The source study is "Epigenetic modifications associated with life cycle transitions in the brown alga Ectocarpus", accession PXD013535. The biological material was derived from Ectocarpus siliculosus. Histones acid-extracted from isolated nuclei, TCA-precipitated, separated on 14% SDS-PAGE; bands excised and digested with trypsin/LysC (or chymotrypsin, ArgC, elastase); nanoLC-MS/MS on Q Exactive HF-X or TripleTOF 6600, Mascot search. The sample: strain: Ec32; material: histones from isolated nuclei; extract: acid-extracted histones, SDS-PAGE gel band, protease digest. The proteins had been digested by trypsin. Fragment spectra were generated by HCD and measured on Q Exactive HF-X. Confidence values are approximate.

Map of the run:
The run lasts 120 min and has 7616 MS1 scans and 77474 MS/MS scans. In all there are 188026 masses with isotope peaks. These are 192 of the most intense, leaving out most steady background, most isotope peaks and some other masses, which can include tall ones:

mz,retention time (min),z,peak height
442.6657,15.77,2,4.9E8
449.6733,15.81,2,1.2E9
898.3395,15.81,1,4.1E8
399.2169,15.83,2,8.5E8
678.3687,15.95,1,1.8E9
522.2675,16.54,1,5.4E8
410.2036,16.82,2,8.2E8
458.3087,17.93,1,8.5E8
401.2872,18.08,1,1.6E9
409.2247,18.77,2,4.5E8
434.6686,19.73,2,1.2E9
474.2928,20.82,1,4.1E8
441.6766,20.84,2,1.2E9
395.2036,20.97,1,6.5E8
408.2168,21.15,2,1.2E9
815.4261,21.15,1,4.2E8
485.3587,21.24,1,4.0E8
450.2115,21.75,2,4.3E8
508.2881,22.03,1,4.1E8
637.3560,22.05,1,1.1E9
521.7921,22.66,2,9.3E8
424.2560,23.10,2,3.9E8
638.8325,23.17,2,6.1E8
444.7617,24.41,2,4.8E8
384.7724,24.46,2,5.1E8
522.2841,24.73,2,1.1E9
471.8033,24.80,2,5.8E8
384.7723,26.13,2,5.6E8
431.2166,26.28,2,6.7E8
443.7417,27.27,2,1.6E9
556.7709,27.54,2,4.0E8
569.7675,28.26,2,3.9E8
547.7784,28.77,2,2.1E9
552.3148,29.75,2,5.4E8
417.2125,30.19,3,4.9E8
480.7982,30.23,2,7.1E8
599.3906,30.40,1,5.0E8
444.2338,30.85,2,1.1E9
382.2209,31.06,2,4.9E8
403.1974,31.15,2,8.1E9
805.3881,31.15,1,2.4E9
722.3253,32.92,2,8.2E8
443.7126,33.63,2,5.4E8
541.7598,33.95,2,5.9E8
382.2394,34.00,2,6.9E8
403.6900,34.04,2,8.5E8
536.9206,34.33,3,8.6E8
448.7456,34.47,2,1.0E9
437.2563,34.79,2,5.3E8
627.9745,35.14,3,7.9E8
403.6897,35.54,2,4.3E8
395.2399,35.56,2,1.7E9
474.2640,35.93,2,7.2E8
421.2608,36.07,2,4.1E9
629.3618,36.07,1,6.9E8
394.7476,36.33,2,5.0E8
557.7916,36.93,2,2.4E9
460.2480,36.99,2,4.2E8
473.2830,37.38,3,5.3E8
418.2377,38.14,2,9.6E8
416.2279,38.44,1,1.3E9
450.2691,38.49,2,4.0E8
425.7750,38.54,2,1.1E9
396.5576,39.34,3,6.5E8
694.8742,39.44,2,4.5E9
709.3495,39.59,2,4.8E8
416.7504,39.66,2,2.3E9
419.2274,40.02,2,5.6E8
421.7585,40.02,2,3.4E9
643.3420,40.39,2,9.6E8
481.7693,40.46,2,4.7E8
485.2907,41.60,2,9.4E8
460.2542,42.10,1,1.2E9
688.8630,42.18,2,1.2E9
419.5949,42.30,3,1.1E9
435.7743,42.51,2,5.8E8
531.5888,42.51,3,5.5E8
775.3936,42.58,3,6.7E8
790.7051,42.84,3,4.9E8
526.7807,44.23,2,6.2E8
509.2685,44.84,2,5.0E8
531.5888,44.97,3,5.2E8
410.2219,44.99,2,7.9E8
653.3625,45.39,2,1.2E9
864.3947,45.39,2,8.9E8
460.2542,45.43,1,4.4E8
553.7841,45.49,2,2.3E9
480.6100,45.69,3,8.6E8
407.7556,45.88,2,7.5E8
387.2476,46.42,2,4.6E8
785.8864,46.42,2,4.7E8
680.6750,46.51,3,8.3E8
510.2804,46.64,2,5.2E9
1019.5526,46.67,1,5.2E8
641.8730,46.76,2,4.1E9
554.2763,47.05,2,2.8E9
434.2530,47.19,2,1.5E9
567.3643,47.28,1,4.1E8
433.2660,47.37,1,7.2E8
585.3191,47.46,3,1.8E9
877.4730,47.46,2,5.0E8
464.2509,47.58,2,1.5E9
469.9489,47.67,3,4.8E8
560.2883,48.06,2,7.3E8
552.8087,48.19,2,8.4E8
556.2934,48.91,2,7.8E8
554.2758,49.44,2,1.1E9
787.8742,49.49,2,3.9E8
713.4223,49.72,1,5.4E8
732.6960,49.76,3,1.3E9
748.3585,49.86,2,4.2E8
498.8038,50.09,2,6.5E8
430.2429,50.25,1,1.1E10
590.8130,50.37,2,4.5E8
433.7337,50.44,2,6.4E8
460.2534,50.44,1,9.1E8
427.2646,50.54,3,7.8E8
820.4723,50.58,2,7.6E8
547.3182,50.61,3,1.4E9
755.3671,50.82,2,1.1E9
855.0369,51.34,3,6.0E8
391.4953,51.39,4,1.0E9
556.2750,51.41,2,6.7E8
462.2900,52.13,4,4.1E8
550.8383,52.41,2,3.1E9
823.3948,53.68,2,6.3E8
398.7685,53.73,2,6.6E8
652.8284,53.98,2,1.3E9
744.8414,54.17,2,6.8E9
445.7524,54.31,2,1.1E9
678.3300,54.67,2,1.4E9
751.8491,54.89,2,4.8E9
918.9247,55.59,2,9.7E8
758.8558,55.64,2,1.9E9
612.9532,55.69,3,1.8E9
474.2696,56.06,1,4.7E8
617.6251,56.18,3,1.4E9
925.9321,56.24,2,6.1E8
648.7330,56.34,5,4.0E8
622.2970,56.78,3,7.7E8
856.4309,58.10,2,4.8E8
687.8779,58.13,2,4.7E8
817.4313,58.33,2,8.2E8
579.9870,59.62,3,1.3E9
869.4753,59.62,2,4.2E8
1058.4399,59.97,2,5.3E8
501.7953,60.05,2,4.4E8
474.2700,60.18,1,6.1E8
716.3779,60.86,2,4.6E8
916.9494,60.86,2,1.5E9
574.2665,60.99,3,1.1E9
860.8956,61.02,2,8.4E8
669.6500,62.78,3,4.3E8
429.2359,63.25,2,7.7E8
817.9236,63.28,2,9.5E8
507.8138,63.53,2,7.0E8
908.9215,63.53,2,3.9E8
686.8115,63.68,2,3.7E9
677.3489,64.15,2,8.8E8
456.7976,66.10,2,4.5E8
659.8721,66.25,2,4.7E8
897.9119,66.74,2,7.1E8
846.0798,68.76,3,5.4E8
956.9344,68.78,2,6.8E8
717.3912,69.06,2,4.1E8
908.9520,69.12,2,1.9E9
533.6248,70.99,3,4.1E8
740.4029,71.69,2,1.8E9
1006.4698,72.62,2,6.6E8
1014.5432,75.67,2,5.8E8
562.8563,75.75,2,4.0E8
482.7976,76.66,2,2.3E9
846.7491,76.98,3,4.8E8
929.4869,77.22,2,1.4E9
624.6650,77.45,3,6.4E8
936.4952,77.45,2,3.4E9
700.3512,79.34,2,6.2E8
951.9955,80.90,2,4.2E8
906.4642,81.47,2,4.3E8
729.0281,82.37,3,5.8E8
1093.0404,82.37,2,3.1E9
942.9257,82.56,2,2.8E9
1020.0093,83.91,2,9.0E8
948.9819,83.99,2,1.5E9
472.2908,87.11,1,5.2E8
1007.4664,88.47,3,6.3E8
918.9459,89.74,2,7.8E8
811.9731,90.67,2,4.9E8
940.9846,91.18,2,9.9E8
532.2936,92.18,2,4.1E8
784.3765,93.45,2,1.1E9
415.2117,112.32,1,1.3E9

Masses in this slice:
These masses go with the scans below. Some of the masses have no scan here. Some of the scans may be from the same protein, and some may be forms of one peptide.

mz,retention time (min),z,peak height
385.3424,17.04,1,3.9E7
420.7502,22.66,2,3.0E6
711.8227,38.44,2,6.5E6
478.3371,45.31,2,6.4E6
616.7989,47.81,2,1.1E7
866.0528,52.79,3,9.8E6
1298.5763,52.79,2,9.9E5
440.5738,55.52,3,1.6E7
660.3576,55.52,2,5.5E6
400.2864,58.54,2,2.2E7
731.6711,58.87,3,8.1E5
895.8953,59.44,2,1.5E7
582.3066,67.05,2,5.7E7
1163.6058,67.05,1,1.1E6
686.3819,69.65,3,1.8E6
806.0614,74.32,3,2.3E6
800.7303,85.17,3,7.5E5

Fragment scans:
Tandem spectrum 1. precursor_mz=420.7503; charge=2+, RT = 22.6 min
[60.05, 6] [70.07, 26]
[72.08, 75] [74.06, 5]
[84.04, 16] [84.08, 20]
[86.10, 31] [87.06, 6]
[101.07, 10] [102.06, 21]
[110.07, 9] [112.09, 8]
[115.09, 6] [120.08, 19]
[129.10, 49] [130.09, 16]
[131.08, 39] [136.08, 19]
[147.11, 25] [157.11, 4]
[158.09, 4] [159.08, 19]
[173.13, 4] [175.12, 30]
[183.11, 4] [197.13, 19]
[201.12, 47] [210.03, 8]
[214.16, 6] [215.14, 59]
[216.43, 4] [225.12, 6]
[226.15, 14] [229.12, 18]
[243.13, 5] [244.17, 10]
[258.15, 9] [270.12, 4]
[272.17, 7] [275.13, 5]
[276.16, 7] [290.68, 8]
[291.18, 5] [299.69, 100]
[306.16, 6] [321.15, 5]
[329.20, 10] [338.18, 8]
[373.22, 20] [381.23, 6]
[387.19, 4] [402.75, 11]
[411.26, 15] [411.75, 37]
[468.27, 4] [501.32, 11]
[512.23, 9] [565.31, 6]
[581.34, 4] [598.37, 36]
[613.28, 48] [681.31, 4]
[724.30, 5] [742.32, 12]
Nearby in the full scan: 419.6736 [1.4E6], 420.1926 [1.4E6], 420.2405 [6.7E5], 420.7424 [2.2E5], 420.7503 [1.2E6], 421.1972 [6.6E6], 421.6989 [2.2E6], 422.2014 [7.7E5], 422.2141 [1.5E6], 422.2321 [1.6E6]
Likeliest peptide: ELPKTPR
Confidence: 0.98
Matched peaks:
- 299.69: y5++
- 215.14: a2
- 411.75: prec-H2O++
- 598.37: y5
- 86.10: L/I immonium
- 175.12: y1
- 70.07: P immonium
- 102.06: a1
- 373.22: y3
- 84.08: K-NH3 immonium
- 84.04: E-H2O immonium
- 501.32: y4
- 112.09: R-NH3 immonium
- 290.68: y5-H2O++
- 272.17: y2
- 225.12: b2-H2O
- 74.06: T immonium
- 243.13: b2
- 581.34: y5-NH3
- 158.09: y1-NH3
- 157.11: y1-H2O

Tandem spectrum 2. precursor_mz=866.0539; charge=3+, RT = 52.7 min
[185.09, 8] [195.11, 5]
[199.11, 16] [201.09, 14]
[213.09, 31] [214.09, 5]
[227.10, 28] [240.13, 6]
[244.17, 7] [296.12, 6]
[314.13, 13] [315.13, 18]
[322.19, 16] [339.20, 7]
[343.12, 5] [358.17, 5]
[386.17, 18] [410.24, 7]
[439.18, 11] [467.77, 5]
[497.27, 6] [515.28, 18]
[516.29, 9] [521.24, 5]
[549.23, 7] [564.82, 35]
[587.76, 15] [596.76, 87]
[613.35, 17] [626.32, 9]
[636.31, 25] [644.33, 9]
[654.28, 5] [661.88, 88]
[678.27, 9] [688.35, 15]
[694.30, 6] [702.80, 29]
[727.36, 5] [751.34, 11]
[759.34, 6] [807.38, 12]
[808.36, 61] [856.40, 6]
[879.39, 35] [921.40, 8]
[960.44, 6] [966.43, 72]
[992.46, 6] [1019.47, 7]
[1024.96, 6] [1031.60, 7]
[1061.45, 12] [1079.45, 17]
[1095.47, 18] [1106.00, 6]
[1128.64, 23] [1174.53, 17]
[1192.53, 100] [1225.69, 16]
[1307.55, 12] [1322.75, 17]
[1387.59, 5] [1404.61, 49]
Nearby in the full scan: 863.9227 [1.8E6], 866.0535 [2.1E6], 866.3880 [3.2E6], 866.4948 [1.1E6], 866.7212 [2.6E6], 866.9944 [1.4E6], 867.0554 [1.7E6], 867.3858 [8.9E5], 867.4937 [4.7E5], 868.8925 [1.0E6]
Likeliest peptide: AENAYEKDGTLPDPESAGDNAEFR
Confidence: 0.99
Matched peaks:
- 596.76: y11++
- 966.43: y9
- 808.36: y7
- 879.39: y8
- 213.09: int PD
- 227.10: int PE
- 636.31: y5
- 386.17: b4
- 315.13: b3
- 1095.47: y10
- 1174.53: b11-H2O
- 199.11: int PE-CO
- 322.19: y2
- 201.09: b2
- 314.13: int PES
- 1061.45: b10-H2O
- 1307.55: y12
- 751.34: y6
- 439.18: int PDPE
- 678.27: b6
- 185.09: int PD-CO
- 921.40: b8
- 549.23: b5
- 694.30: b13-NH3++
- 759.34: y14++
- 296.12: int PES-H2O
- 1106.00: y20++
- 358.17: a4
- 521.24: a5
- 654.28: y12++
- 1387.59: b13-NH3

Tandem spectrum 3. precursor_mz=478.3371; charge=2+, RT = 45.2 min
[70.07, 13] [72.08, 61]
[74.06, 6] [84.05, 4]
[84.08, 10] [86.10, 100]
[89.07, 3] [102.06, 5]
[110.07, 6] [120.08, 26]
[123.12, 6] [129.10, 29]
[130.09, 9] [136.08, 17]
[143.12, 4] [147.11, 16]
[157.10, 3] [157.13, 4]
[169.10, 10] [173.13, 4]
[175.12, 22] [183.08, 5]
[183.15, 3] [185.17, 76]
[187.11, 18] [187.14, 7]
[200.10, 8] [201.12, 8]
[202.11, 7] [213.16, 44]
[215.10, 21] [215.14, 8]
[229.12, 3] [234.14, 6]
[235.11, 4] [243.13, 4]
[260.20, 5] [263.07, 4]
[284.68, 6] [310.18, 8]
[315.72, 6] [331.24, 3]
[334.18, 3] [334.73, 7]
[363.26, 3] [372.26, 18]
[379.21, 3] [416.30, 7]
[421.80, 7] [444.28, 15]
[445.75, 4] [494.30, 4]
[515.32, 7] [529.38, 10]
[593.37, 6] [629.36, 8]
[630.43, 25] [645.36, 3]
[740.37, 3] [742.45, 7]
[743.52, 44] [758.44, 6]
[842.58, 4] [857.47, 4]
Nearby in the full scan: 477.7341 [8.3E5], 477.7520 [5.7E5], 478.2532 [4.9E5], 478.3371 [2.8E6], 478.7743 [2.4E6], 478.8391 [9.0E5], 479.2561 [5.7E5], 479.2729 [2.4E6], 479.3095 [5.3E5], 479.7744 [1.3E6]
Likeliest peptide: IVLTIIKR
Confidence: 0.99
Matched peaks:
- 86.10: L/I immonium
- 185.17: a2
- 72.08: V immonium
- 213.16: b2
- 743.52: y6
- 630.43: y5
- 175.12: y1
- 372.26: y6++
- 529.38: y4
- 84.08: K-NH3 immonium
- 215.14: int LT
- 416.30: y3
- 187.14: int LT-CO
- 421.80: y7++
- 74.06: T immonium
- 315.72: y5++
- 842.58: y7
- 363.26: y6-H2O++
Probably mixed in: VDLNAPLSK/2 at m/z 478.77, with y1 147.11, b2 215.10, y2 234.14, y4 444.28, y5 515.32, y6 629.36, y7 742.45, y8 857.47

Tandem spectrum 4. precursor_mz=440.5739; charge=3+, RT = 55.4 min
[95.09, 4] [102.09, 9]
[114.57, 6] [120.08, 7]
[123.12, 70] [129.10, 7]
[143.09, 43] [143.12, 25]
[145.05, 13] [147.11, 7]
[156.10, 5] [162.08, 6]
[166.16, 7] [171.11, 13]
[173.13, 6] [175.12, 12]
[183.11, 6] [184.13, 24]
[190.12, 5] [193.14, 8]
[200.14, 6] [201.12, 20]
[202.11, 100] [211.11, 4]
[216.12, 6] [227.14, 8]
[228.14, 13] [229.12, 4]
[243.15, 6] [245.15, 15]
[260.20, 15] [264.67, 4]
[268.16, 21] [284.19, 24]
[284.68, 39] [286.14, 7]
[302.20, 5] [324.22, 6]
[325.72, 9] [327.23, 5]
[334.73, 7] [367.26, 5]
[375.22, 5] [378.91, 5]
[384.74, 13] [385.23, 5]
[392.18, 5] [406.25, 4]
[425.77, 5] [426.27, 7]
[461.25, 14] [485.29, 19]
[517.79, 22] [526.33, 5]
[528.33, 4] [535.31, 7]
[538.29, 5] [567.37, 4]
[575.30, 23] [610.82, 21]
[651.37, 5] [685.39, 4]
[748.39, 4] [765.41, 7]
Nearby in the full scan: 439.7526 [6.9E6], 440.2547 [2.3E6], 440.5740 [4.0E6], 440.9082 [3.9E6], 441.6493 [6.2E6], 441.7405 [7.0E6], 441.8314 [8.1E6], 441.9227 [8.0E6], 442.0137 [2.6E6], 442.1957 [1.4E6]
Likeliest peptide: VADISLADFGRR
Confidence: 0.99
Matched peaks:
- 143.12: a2
- 575.30: y10++
- 517.79: y9++
- 610.82: y11++
- 268.16: y4++
- 461.25: y8++
- 171.11: b2
- 175.12: y1
- 535.31: y4
- 120.08: F immonium
- 286.14: b3

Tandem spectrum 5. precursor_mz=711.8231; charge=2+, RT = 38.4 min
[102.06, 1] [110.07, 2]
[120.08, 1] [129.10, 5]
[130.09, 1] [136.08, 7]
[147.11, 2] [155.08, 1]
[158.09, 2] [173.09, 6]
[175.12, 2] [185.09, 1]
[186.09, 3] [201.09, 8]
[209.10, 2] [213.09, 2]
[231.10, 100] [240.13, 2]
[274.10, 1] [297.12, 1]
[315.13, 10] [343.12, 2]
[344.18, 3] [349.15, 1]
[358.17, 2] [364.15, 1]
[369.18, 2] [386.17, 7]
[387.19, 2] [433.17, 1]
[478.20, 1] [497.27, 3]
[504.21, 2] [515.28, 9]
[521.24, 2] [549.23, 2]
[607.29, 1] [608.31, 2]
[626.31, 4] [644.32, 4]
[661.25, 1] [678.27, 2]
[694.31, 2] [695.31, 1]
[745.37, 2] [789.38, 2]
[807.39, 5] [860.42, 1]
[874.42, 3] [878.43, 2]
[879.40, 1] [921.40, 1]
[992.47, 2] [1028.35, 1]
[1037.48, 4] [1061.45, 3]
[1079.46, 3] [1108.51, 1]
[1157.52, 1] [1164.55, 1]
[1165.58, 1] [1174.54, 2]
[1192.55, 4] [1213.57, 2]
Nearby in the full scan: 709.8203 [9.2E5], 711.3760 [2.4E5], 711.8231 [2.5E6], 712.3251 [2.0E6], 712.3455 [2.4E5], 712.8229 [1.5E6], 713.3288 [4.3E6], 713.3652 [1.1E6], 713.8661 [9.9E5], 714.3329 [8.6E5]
Relative to scan 2, this peptide measures about 1173.51 Da lighter. Recurring here: that scan's b2, b3, b4, b5, b6 and b8.
Likeliest peptide: AENAYEKDGTLPD
Confidence: 0.99
Matched peaks:
- 231.10: y2
- 315.13: b3
- 201.09: b2
- 136.08: Y immonium
- 386.17: b4
- 173.09: a2
- 1037.48: y9
- 1192.55: b11
- 344.18: y3
- 1079.46: b10
- 874.42: y8
- 1061.45: b10-H2O
- 186.09: int NA
- 678.27: b6
- 745.37: y7
- 1174.54: b11-H2O
- 158.09: int NA-CO
- 549.23: b5
- 387.19: int DGTL
- 358.17: a4
- 213.09: y2-H2O
- 521.24: a5
- 102.06: E immonium
- 297.12: b3-H2O
- 1164.55: a11
- 274.10: int DGT
- 349.15: int NAY
- 921.40: b8
- 1108.51: y10
- 478.20: int ENAY
- 364.15: int AYE
- 661.25: b6-NH3

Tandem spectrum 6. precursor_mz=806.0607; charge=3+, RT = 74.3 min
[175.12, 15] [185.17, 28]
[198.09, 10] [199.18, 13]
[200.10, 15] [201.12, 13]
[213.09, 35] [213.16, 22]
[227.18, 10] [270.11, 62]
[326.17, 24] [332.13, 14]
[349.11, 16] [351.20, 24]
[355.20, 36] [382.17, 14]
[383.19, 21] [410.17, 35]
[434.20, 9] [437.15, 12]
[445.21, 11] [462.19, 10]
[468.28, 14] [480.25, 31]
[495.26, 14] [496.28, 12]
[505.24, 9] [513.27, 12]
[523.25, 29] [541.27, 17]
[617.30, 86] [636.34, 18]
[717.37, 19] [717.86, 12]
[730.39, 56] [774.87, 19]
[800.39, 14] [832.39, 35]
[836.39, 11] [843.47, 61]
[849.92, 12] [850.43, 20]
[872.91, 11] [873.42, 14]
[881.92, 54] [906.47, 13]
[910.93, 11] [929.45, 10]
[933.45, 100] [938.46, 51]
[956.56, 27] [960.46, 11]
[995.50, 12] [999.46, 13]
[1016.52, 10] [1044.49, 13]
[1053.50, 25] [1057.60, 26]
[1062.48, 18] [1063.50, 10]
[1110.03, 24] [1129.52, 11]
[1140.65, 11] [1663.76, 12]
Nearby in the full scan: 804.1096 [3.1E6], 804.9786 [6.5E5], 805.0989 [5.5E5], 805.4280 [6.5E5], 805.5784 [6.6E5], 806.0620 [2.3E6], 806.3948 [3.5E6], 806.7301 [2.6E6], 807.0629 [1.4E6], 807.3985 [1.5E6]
Likeliest peptide: GTGPDIIVDDGGDM[Oxidation]TLLIHEGFK
Confidence: 0.99
Matched peaks:
- 617.30: y5
- 270.11: int GPD
- 843.47: y7
- 730.39: y6
- 881.92: y16++
- 938.46: y17++
- 410.17: b5-H2O
- 213.09: int PD
- 832.39: y15++
- 480.25: y4
- 523.25: b6-H2O
- 185.17: int IV-CO
- 956.56: y8
- 1057.60: y9
- 326.17: int PDI
- 351.20: y3
- 213.16: int IV
- 383.19: int GPDI
- 850.43: b9-H2O
- 774.87: y14++
- 717.37: y13++
- 636.34: b7-H2O
- 541.27: b6
- 873.42: y16-H2O++ M+1
- 800.39: prec-NH3+++
- 906.47: y17-CH4SO++
- 199.18: int II-CO
- 513.27: a6
- 1663.76: y15
- 849.92: y16-CH4SO++
- 1140.65: y10-CH4SO
- 872.91: y16-H2O++
- 227.18: int II
- 198.09: b3-H2O

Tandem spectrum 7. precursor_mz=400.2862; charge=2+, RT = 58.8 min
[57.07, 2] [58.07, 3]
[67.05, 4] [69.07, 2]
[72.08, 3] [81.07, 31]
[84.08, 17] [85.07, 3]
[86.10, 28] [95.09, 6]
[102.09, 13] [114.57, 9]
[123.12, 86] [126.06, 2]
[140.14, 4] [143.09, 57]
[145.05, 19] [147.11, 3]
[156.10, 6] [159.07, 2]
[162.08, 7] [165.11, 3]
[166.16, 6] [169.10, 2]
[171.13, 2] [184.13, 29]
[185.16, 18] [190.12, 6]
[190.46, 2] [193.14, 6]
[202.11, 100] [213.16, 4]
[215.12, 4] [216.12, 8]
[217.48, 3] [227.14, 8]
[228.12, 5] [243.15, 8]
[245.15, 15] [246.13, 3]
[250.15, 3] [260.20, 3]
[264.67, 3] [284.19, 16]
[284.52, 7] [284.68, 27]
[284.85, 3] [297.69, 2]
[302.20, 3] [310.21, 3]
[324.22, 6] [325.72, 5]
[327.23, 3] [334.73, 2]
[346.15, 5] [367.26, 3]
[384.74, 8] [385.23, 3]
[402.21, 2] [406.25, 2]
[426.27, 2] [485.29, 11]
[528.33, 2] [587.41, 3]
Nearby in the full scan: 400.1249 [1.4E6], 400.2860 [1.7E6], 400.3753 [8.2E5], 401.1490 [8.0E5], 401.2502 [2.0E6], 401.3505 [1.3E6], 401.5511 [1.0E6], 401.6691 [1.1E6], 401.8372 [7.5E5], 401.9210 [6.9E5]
Relative to scan 3, the neutral mass is about 156.10 Da lighter. Shared peaks include scan 3's b2. Shifted by that mass: scan 3's y3 to 260.20 (y2 here), y6 to 587.41 (y5 here).
Likeliest peptide: IVLTIIK
Confidence: 0.75
Close rivals: something unlisted - 0.25
Matched peaks:
- 86.10: L/I immonium
- 185.16: a2
- 84.08: K-NH3 immonium
- 213.16: b2
- 587.41: y5
- 72.08: V immonium
- 260.20: y2
- 147.11: y1

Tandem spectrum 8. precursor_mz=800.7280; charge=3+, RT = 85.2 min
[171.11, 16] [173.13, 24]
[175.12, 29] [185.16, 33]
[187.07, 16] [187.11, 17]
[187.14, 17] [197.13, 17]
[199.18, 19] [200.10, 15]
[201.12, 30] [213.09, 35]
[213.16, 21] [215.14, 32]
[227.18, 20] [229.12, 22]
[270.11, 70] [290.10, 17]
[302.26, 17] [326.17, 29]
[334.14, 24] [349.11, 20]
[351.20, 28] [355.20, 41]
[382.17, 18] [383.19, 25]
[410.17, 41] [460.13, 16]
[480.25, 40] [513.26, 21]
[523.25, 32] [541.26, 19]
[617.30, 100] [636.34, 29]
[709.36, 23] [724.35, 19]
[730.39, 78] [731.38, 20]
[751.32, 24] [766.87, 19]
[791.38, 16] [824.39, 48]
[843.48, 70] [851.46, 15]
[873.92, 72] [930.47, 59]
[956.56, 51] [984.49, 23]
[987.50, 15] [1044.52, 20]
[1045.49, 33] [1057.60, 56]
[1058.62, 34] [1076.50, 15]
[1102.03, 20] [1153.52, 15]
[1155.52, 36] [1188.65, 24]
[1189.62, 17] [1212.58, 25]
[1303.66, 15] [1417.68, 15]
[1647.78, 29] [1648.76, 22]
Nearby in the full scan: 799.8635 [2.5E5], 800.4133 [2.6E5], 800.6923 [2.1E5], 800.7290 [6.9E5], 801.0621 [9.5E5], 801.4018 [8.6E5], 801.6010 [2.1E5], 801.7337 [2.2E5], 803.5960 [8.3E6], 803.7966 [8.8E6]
Relative to scan 6, this peptide measures about 16.00 Da lighter. The peaks in common include that scan's b6, y3, y4, y5, y6, y7, y8 and y9. Shifted by that mass, divided by the ion's charge: scan 6's y13++ to 709.36, y14++ to 766.87, y15 to 1647.78, y15++ to 824.39, y16++ to 873.92.
Likeliest peptide: GTGPDIIVDDGGDMTLLIHEGFK
Confidence: 0.99
Matched peaks:
- 617.30: y5
- 730.39: y6
- 873.92: y16++
- 843.48: y7
- 270.11: int GPD
- 930.47: y17++
- 1057.60: y9
- 956.56: y8
- 824.39: y15++
- 410.17: b5-H2O
- 480.25: y4
- 213.09: int PD
- 185.16: int IV-CO
- 215.14: int TL
- 523.25: b6-H2O
- 201.12: int DI-CO
- 1647.78: y15
- 636.34: b7-H2O
- 326.17: int PDI
- 351.20: y3
- 383.19: int GPDI
- 334.14: int EGF
- 1188.65: y10
- 709.36: y13++
- 229.12: int DI
- 213.16: int IV
- 513.26: a6
- 227.18: int II
- 1044.52: y19++
- 541.26: b6
- 766.87: y14++
- 199.18: int II-CO
- 197.13: int TL-H2O
- 187.14: int TL-CO
- 187.07: int EG
- 1303.66: y11

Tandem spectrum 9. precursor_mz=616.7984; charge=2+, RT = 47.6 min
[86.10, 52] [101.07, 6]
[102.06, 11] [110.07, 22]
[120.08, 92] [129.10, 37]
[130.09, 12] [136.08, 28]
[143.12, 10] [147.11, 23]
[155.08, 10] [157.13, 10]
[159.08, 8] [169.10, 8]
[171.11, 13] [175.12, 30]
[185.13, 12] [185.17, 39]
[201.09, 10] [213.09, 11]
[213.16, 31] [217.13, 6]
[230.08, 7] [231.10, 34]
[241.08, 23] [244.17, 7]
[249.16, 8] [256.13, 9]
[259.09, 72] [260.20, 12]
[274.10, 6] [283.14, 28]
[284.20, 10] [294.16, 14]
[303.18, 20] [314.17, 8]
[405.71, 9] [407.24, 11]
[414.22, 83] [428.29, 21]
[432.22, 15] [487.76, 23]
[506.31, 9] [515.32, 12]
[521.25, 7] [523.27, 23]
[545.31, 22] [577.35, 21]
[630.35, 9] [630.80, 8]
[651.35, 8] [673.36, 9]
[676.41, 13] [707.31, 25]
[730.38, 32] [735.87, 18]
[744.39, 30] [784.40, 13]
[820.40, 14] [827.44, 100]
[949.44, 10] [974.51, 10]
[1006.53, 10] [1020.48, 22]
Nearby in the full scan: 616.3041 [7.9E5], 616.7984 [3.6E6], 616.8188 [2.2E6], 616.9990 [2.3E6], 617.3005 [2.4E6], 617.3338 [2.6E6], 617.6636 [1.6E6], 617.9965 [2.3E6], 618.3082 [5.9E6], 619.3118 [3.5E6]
Likeliest peptide: EEFPGQLEGAR
Confidence: 0.99
Matched peaks:
- 827.44: y8
- 120.08: F immonium
- 414.22: y8++
- 259.09: b2
- 86.10: L/I immonium
- 231.10: a2
- 730.38: y7
- 175.12: y1
- 283.14: int PGQ
- 487.76: y9++
- 241.08: b2-H2O
- 545.31: y5
- 303.18: y3
- 432.22: y4
- 102.06: a1
- 155.08: int PG
- 974.51: y9
- 673.36: y6
- 405.71: y8-NH3++
- 101.07: Q immonium

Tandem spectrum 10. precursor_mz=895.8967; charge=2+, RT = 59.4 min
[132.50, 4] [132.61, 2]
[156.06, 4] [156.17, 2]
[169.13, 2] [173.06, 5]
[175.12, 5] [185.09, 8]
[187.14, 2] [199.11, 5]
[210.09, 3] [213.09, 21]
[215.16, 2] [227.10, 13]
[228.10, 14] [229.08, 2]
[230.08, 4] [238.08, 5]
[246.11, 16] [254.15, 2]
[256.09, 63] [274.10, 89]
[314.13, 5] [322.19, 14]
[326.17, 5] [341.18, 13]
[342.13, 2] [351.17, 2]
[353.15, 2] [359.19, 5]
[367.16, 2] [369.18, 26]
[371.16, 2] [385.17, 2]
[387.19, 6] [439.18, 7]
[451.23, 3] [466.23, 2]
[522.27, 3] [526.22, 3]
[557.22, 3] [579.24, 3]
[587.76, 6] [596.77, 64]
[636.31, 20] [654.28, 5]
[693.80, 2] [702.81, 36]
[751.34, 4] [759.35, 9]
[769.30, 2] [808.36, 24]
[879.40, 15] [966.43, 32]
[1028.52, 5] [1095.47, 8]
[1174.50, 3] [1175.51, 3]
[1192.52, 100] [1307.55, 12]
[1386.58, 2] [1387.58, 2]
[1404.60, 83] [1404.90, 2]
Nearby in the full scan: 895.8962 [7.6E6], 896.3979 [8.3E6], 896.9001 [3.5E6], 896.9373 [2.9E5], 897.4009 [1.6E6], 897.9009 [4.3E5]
Against scan 2, this peptide measures about 805.36 Da lighter. Shared peaks include scan 2's y7, y8, y9, y10, y11++, y12, y12++ and y14++.
Likeliest peptide: DGTLPDPESAGDNAEFR
Confidence: 0.99
Matched peaks:
- 1192.52: y11
- 274.10: b3
- 1404.60: y13
- 596.77: y11++
- 256.09: b3-H2O
- 702.81: y13++
- 966.43: y9
- 369.18: b4-H2O
- 808.36: y7
- 213.09: int PD
- 636.31: y5
- 246.11: a3
- 879.40: y8
- 322.19: y2
- 227.10: int PE
- 1307.55: y12
- 759.35: y14++
- 1095.47: y10
- 185.09: int PD-CO
- 439.18: int PDPE
- 387.19: b4
- 587.76: y11-H2O++
- 326.17: int LPD
- 175.12: y1
- 199.11: int PE-CO
- 654.28: y12++
- 173.06: b2
- 314.13: int PES
- 359.19: a4
- 230.08: int DN
- 751.34: y6
- 451.23: y3
- 522.27: y4
- 1175.51: y11-H2O M+1
- 526.22: int PDPES
- 557.22: int PESAGD
- 1174.50: y11-H2O
- 1387.58: y13-NH3
- 385.17: int PESA
- 342.13: int DPE
- 466.23: b5-H2O
- 1386.58: y13-H2O
- 693.80: y13-H2O++

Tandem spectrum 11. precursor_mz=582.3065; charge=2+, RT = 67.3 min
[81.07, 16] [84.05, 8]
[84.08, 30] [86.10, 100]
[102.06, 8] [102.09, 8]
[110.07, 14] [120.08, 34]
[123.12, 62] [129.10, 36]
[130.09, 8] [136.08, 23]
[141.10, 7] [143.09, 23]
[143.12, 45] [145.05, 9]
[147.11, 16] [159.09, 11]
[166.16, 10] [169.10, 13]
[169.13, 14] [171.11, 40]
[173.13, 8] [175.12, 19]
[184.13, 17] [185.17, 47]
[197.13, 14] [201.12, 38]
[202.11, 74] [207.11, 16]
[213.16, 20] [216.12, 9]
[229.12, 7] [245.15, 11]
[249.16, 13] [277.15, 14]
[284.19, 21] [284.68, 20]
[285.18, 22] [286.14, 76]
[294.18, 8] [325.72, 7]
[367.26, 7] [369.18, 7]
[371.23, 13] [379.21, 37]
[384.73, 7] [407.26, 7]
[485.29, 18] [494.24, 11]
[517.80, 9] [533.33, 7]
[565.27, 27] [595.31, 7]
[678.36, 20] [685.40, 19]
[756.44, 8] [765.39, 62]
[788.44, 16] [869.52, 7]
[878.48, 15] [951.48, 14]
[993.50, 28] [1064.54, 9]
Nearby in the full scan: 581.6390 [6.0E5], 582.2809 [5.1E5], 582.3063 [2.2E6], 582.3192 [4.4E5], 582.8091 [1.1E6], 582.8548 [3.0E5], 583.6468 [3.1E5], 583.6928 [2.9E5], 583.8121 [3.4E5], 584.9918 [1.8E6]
Against scan 4, the neutral mass is about 156.10 Da lighter. Recurring here: that scan's b2, b3 and y1. Shifted by that mass: that scan's y4 to 379.21 (y3 here).
Likeliest peptide: VADISLADFGR
Confidence: 0.99
Matched peaks:
- 86.10: L/I immonium
- 286.14: b3
- 765.39: y7
- 143.12: a2
- 171.11: b2
- 379.21: y3
- 120.08: F immonium
- 993.50: y9
- 565.27: y5
- 678.36: y6
- 175.12: y1
- 878.48: y8
- 494.24: y4
- 1064.54: y10

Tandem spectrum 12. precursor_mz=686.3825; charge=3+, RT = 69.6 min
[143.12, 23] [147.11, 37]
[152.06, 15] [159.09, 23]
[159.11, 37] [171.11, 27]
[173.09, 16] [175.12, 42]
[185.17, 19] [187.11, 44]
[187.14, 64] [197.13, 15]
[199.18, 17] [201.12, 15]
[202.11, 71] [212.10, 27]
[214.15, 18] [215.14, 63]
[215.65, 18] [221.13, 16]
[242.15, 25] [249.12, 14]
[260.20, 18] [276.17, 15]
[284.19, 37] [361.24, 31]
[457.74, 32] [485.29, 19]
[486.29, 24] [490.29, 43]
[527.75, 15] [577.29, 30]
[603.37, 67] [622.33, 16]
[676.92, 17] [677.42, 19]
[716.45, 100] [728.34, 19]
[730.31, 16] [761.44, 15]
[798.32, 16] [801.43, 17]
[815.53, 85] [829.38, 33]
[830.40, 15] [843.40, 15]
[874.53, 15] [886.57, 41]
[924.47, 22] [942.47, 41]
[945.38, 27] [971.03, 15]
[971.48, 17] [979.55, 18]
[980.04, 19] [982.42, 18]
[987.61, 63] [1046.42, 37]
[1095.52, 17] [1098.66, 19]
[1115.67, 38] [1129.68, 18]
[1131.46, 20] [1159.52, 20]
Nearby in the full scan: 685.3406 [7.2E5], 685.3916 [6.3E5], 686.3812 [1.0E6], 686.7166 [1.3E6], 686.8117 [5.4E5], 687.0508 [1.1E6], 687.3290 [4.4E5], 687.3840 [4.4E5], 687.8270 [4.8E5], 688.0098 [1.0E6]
Likeliest peptide: VSGSLHM[Oxidation]TIQTAVLIETLK
Confidence: 0.99
Matched peaks:
- 716.45: y6
- 815.53: y7
- 603.37: y5
- 187.14: int TI-CO
- 987.61: y9
- 215.14: int TI
- 187.11: b2
- 490.29: y4
- 886.57: y8
- 942.47: b9
- 1115.67: y10
- 159.11: a2
- 147.11: y1
- 829.38: b8
- 361.24: y3
- 577.29: b11-H2O++
- 171.11: int AV
- 242.15: int IQ
- 143.12: int AV-CO
- 924.47: b9-H2O
- 1098.66: y10-NH3
- 728.34: b7
- 260.20: y2
- 214.15: int IQ-CO
- 173.09: int TA
- 201.12: int SL
- 971.03: y18-NH3++
- 197.13: int TI-H2O

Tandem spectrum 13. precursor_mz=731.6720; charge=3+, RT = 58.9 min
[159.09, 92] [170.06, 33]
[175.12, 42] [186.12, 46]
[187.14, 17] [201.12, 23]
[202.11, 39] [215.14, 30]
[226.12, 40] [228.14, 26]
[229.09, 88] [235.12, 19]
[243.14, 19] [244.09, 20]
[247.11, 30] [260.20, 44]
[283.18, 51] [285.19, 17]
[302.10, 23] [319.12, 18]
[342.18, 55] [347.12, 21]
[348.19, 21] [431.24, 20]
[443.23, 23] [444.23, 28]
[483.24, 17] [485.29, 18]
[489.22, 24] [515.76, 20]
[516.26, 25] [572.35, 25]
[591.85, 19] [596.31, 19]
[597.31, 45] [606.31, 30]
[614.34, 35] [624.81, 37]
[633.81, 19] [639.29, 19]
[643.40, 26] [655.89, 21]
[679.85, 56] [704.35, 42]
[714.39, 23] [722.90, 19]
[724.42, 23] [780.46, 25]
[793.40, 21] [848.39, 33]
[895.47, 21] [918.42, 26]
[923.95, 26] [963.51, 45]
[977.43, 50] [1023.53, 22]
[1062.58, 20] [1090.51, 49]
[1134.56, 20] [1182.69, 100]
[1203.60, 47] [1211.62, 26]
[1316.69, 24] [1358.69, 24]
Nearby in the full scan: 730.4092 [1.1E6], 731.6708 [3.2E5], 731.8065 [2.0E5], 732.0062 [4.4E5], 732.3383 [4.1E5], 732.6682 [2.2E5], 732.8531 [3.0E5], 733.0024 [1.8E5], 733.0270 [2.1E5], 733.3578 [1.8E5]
Likeliest peptide: WC[Carbamidomethyl]SC[Propionamide]NIFSTQDHAAAAIAR
Confidence: 0.70
Close rivals: something unlisted - 0.30
Matched peaks:
- 159.09: W immonium
- 679.85: y13++
- 597.31: y12-H2O++
- 175.12: y1
- 606.31: y12++
- 1211.62: y12
- 923.95: y17++
- 643.40: y7
- 780.46: y8
- 572.35: y6
- 1358.69: y13
- 489.22: int SC[Propionamide]NI
- 1023.53: y10
- 793.40: y15++
- 347.12: b2
- 895.47: y9
- 319.12: a2

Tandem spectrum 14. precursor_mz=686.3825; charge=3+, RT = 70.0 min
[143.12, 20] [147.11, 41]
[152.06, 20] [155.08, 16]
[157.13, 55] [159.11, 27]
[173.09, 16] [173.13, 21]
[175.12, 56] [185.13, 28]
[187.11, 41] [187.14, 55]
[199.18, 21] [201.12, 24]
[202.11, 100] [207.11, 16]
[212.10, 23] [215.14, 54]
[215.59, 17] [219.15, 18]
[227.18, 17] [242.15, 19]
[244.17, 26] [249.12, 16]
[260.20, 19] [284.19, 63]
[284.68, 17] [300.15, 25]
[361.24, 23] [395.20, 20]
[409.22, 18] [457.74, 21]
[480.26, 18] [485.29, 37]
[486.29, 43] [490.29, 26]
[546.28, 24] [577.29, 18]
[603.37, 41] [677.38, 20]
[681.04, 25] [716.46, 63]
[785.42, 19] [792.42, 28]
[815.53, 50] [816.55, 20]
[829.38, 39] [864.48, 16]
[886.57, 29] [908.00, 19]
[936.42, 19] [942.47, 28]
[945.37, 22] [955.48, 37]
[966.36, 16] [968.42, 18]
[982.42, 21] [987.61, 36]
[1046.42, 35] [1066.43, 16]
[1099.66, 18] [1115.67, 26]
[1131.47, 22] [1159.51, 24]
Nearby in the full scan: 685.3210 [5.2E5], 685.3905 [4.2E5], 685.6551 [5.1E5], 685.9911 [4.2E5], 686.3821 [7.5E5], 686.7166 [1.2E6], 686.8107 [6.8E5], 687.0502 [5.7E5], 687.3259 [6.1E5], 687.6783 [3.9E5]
Same precursor as scan 12 and at about the same time. The peaks in common include that scan's y3, y4, y5, y6, y7, y8, y9 and y10.
Likeliest peptide: VSGSLHM[Oxidation]TIQTAVLIETLK
Confidence: 0.99
Matched peaks:
- 716.46: y6
- 815.53: y7
- 187.11: b2
- 603.37: y5
- 147.11: y1
- 829.38: b8
- 987.61: y9
- 886.57: y8
- 942.47: b9
- 159.11: a2
- 490.29: y4
- 1115.67: y10
- 361.24: y3
- 395.20: int GSLH
- 260.20: y2
- 577.29: b11-H2O++

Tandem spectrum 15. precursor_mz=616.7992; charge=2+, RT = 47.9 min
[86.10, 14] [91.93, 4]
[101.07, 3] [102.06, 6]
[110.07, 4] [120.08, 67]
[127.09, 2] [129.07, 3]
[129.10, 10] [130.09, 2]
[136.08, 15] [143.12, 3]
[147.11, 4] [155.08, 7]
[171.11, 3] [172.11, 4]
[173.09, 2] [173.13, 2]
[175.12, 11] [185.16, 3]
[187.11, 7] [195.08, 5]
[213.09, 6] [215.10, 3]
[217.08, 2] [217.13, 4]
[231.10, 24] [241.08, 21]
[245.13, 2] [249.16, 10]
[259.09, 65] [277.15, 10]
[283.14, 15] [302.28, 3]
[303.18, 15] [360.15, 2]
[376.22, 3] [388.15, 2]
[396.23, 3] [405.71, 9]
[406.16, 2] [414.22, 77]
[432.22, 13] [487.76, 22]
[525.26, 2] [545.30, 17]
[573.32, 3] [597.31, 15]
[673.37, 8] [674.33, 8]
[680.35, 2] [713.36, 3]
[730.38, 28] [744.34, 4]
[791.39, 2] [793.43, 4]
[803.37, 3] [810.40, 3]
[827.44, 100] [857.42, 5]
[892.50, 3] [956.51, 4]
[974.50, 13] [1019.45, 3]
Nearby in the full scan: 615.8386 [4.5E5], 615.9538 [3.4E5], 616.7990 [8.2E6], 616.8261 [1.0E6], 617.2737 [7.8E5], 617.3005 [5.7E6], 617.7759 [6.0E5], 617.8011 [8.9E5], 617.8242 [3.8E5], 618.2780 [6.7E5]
The same precursor as scan 9 and at about the same time. The peaks in common include that scan's y4, y5, y6, y7, y8, y8++, y9 and y9++.
Likeliest peptide: EEFPGQLEGAR
Confidence: 0.99
Matched peaks:
- 827.44: y8
- 414.22: y8++
- 120.08: F immonium
- 259.09: b2
- 730.38: y7
- 231.10: a2
- 487.76: y9++
- 241.08: b2-H2O
- 545.30: y5
- 283.14: int PGQ
- 303.18: y3
- 86.10: L/I immonium
- 974.50: y9
- 432.22: y4
- 175.12: y1
- 405.71: y8-NH3++
- 673.37: y6
- 155.08: int PG
- 102.06: a1
- 217.13: int FP-CO
- 810.40: y8-NH3
- 396.23: int PGQL
- 101.07: Q immonium
- 129.07: int GA
- 713.36: y7-NH3
- 127.09: int PG-CO
- 406.16: b3
- 388.15: b3-H2O
- 245.13: int FP
- 525.26: int PGQLE

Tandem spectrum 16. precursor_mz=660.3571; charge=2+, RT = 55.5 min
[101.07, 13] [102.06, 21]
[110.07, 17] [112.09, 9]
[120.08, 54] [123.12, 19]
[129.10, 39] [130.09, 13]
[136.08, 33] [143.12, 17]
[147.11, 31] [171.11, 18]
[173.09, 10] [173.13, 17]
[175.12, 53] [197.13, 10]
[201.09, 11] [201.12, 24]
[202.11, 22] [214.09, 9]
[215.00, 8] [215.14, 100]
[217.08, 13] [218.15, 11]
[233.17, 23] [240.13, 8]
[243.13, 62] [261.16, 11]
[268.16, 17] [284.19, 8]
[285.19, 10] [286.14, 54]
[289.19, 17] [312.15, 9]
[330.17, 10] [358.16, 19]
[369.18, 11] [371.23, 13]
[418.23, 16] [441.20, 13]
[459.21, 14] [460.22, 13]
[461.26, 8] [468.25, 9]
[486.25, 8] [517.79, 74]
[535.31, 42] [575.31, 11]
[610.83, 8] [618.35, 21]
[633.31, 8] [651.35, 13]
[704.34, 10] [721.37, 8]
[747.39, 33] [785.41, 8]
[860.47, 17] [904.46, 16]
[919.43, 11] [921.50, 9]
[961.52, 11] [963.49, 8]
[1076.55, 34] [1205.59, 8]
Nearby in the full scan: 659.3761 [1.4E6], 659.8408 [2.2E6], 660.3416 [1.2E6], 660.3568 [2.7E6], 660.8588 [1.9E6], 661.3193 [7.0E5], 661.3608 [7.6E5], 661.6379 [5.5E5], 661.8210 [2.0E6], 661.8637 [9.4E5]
Same neutral mass as scan 4, at another charge and at about the same time. Recurring here: scan 4's b2, b3, y1, y4, y8++, y9++, y10++ and y11++.
Likeliest peptide: VADISLADFGRR
Confidence: 0.99
Matched peaks:
- 517.79: y9++
- 120.08: F immonium
- 286.14: b3
- 175.12: y1
- 535.31: y4
- 171.11: b2
- 143.12: a2
- 904.46: y8-NH3
- 651.35: prec-H2O++
- 575.31: y10++
- 704.34: y6-NH3
- 468.25: b5-H2O
- 921.50: y8
- 112.09: R-NH3 immonium
- 633.31: y5-NH3
- 610.83: y11++
- 721.37: y6
- 785.41: b8
- 461.26: y8++
- 486.25: b5
Probably mixed in: LEDTLESIEAAK/2 at m/z 659.84, with y1 147.11, y2 218.15, b2 243.13, y3 289.19, b3 358.16, y4 418.23, b4 459.21, y6 618.35, y7 747.39, y8 860.47, y9 961.52, y10 1076.55, y11 1205.59

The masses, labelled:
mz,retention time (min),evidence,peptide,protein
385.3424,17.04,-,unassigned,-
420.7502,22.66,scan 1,ELPKTPR,SAH1
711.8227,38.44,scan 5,AENAYEKDGTLPD,SAH1
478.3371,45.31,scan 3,IVLTIIKR,SAH1
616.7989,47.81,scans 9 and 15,EEFPGQLEGAR,SAH1
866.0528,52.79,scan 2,AENAYEKDGTLPDPESAGDNAEFR,SAH1
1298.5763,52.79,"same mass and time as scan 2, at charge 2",AENAYEKDGTLPDPESAGDNAEFR,SAH1
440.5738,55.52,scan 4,VADISLADFGRR,SAH1
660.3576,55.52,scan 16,VADISLADFGRR,SAH1
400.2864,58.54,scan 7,IVLTIIK (uncertain),"SAH1, if the peptide is right"
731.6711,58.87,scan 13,WC[Carbamidomethyl]SC[Propionamide]NIFSTQDHAAAAIAR (uncertain),"SAH1, if the peptide is right"
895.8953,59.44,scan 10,DGTLPDPESAGDNAEFR,SAH1
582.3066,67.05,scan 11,VADISLADFGR,SAH1
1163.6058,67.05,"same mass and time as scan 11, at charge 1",VADISLADFGR,SAH1
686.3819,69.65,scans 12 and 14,VSGSLHM[Oxidation]TIQTAVLIETLK,SAH1
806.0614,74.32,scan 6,GTGPDIIVDDGGDM[Oxidation]TLLIHEGFK,SAH1
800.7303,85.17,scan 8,GTGPDIIVDDGGDMTLLIHEGFK,SAH1

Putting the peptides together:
- Scans 1, 2, 3, 4, 5, 6, 8, 9, 10, 11, 12, 14, 15 and 16: 10 peptides of Adenosylhomocysteinase (SAH1, D7G8Q4). These scans cover residues 8-19, 36-65 and 125-186 of its 479 residues. Scans 7 and 13 may belong here too.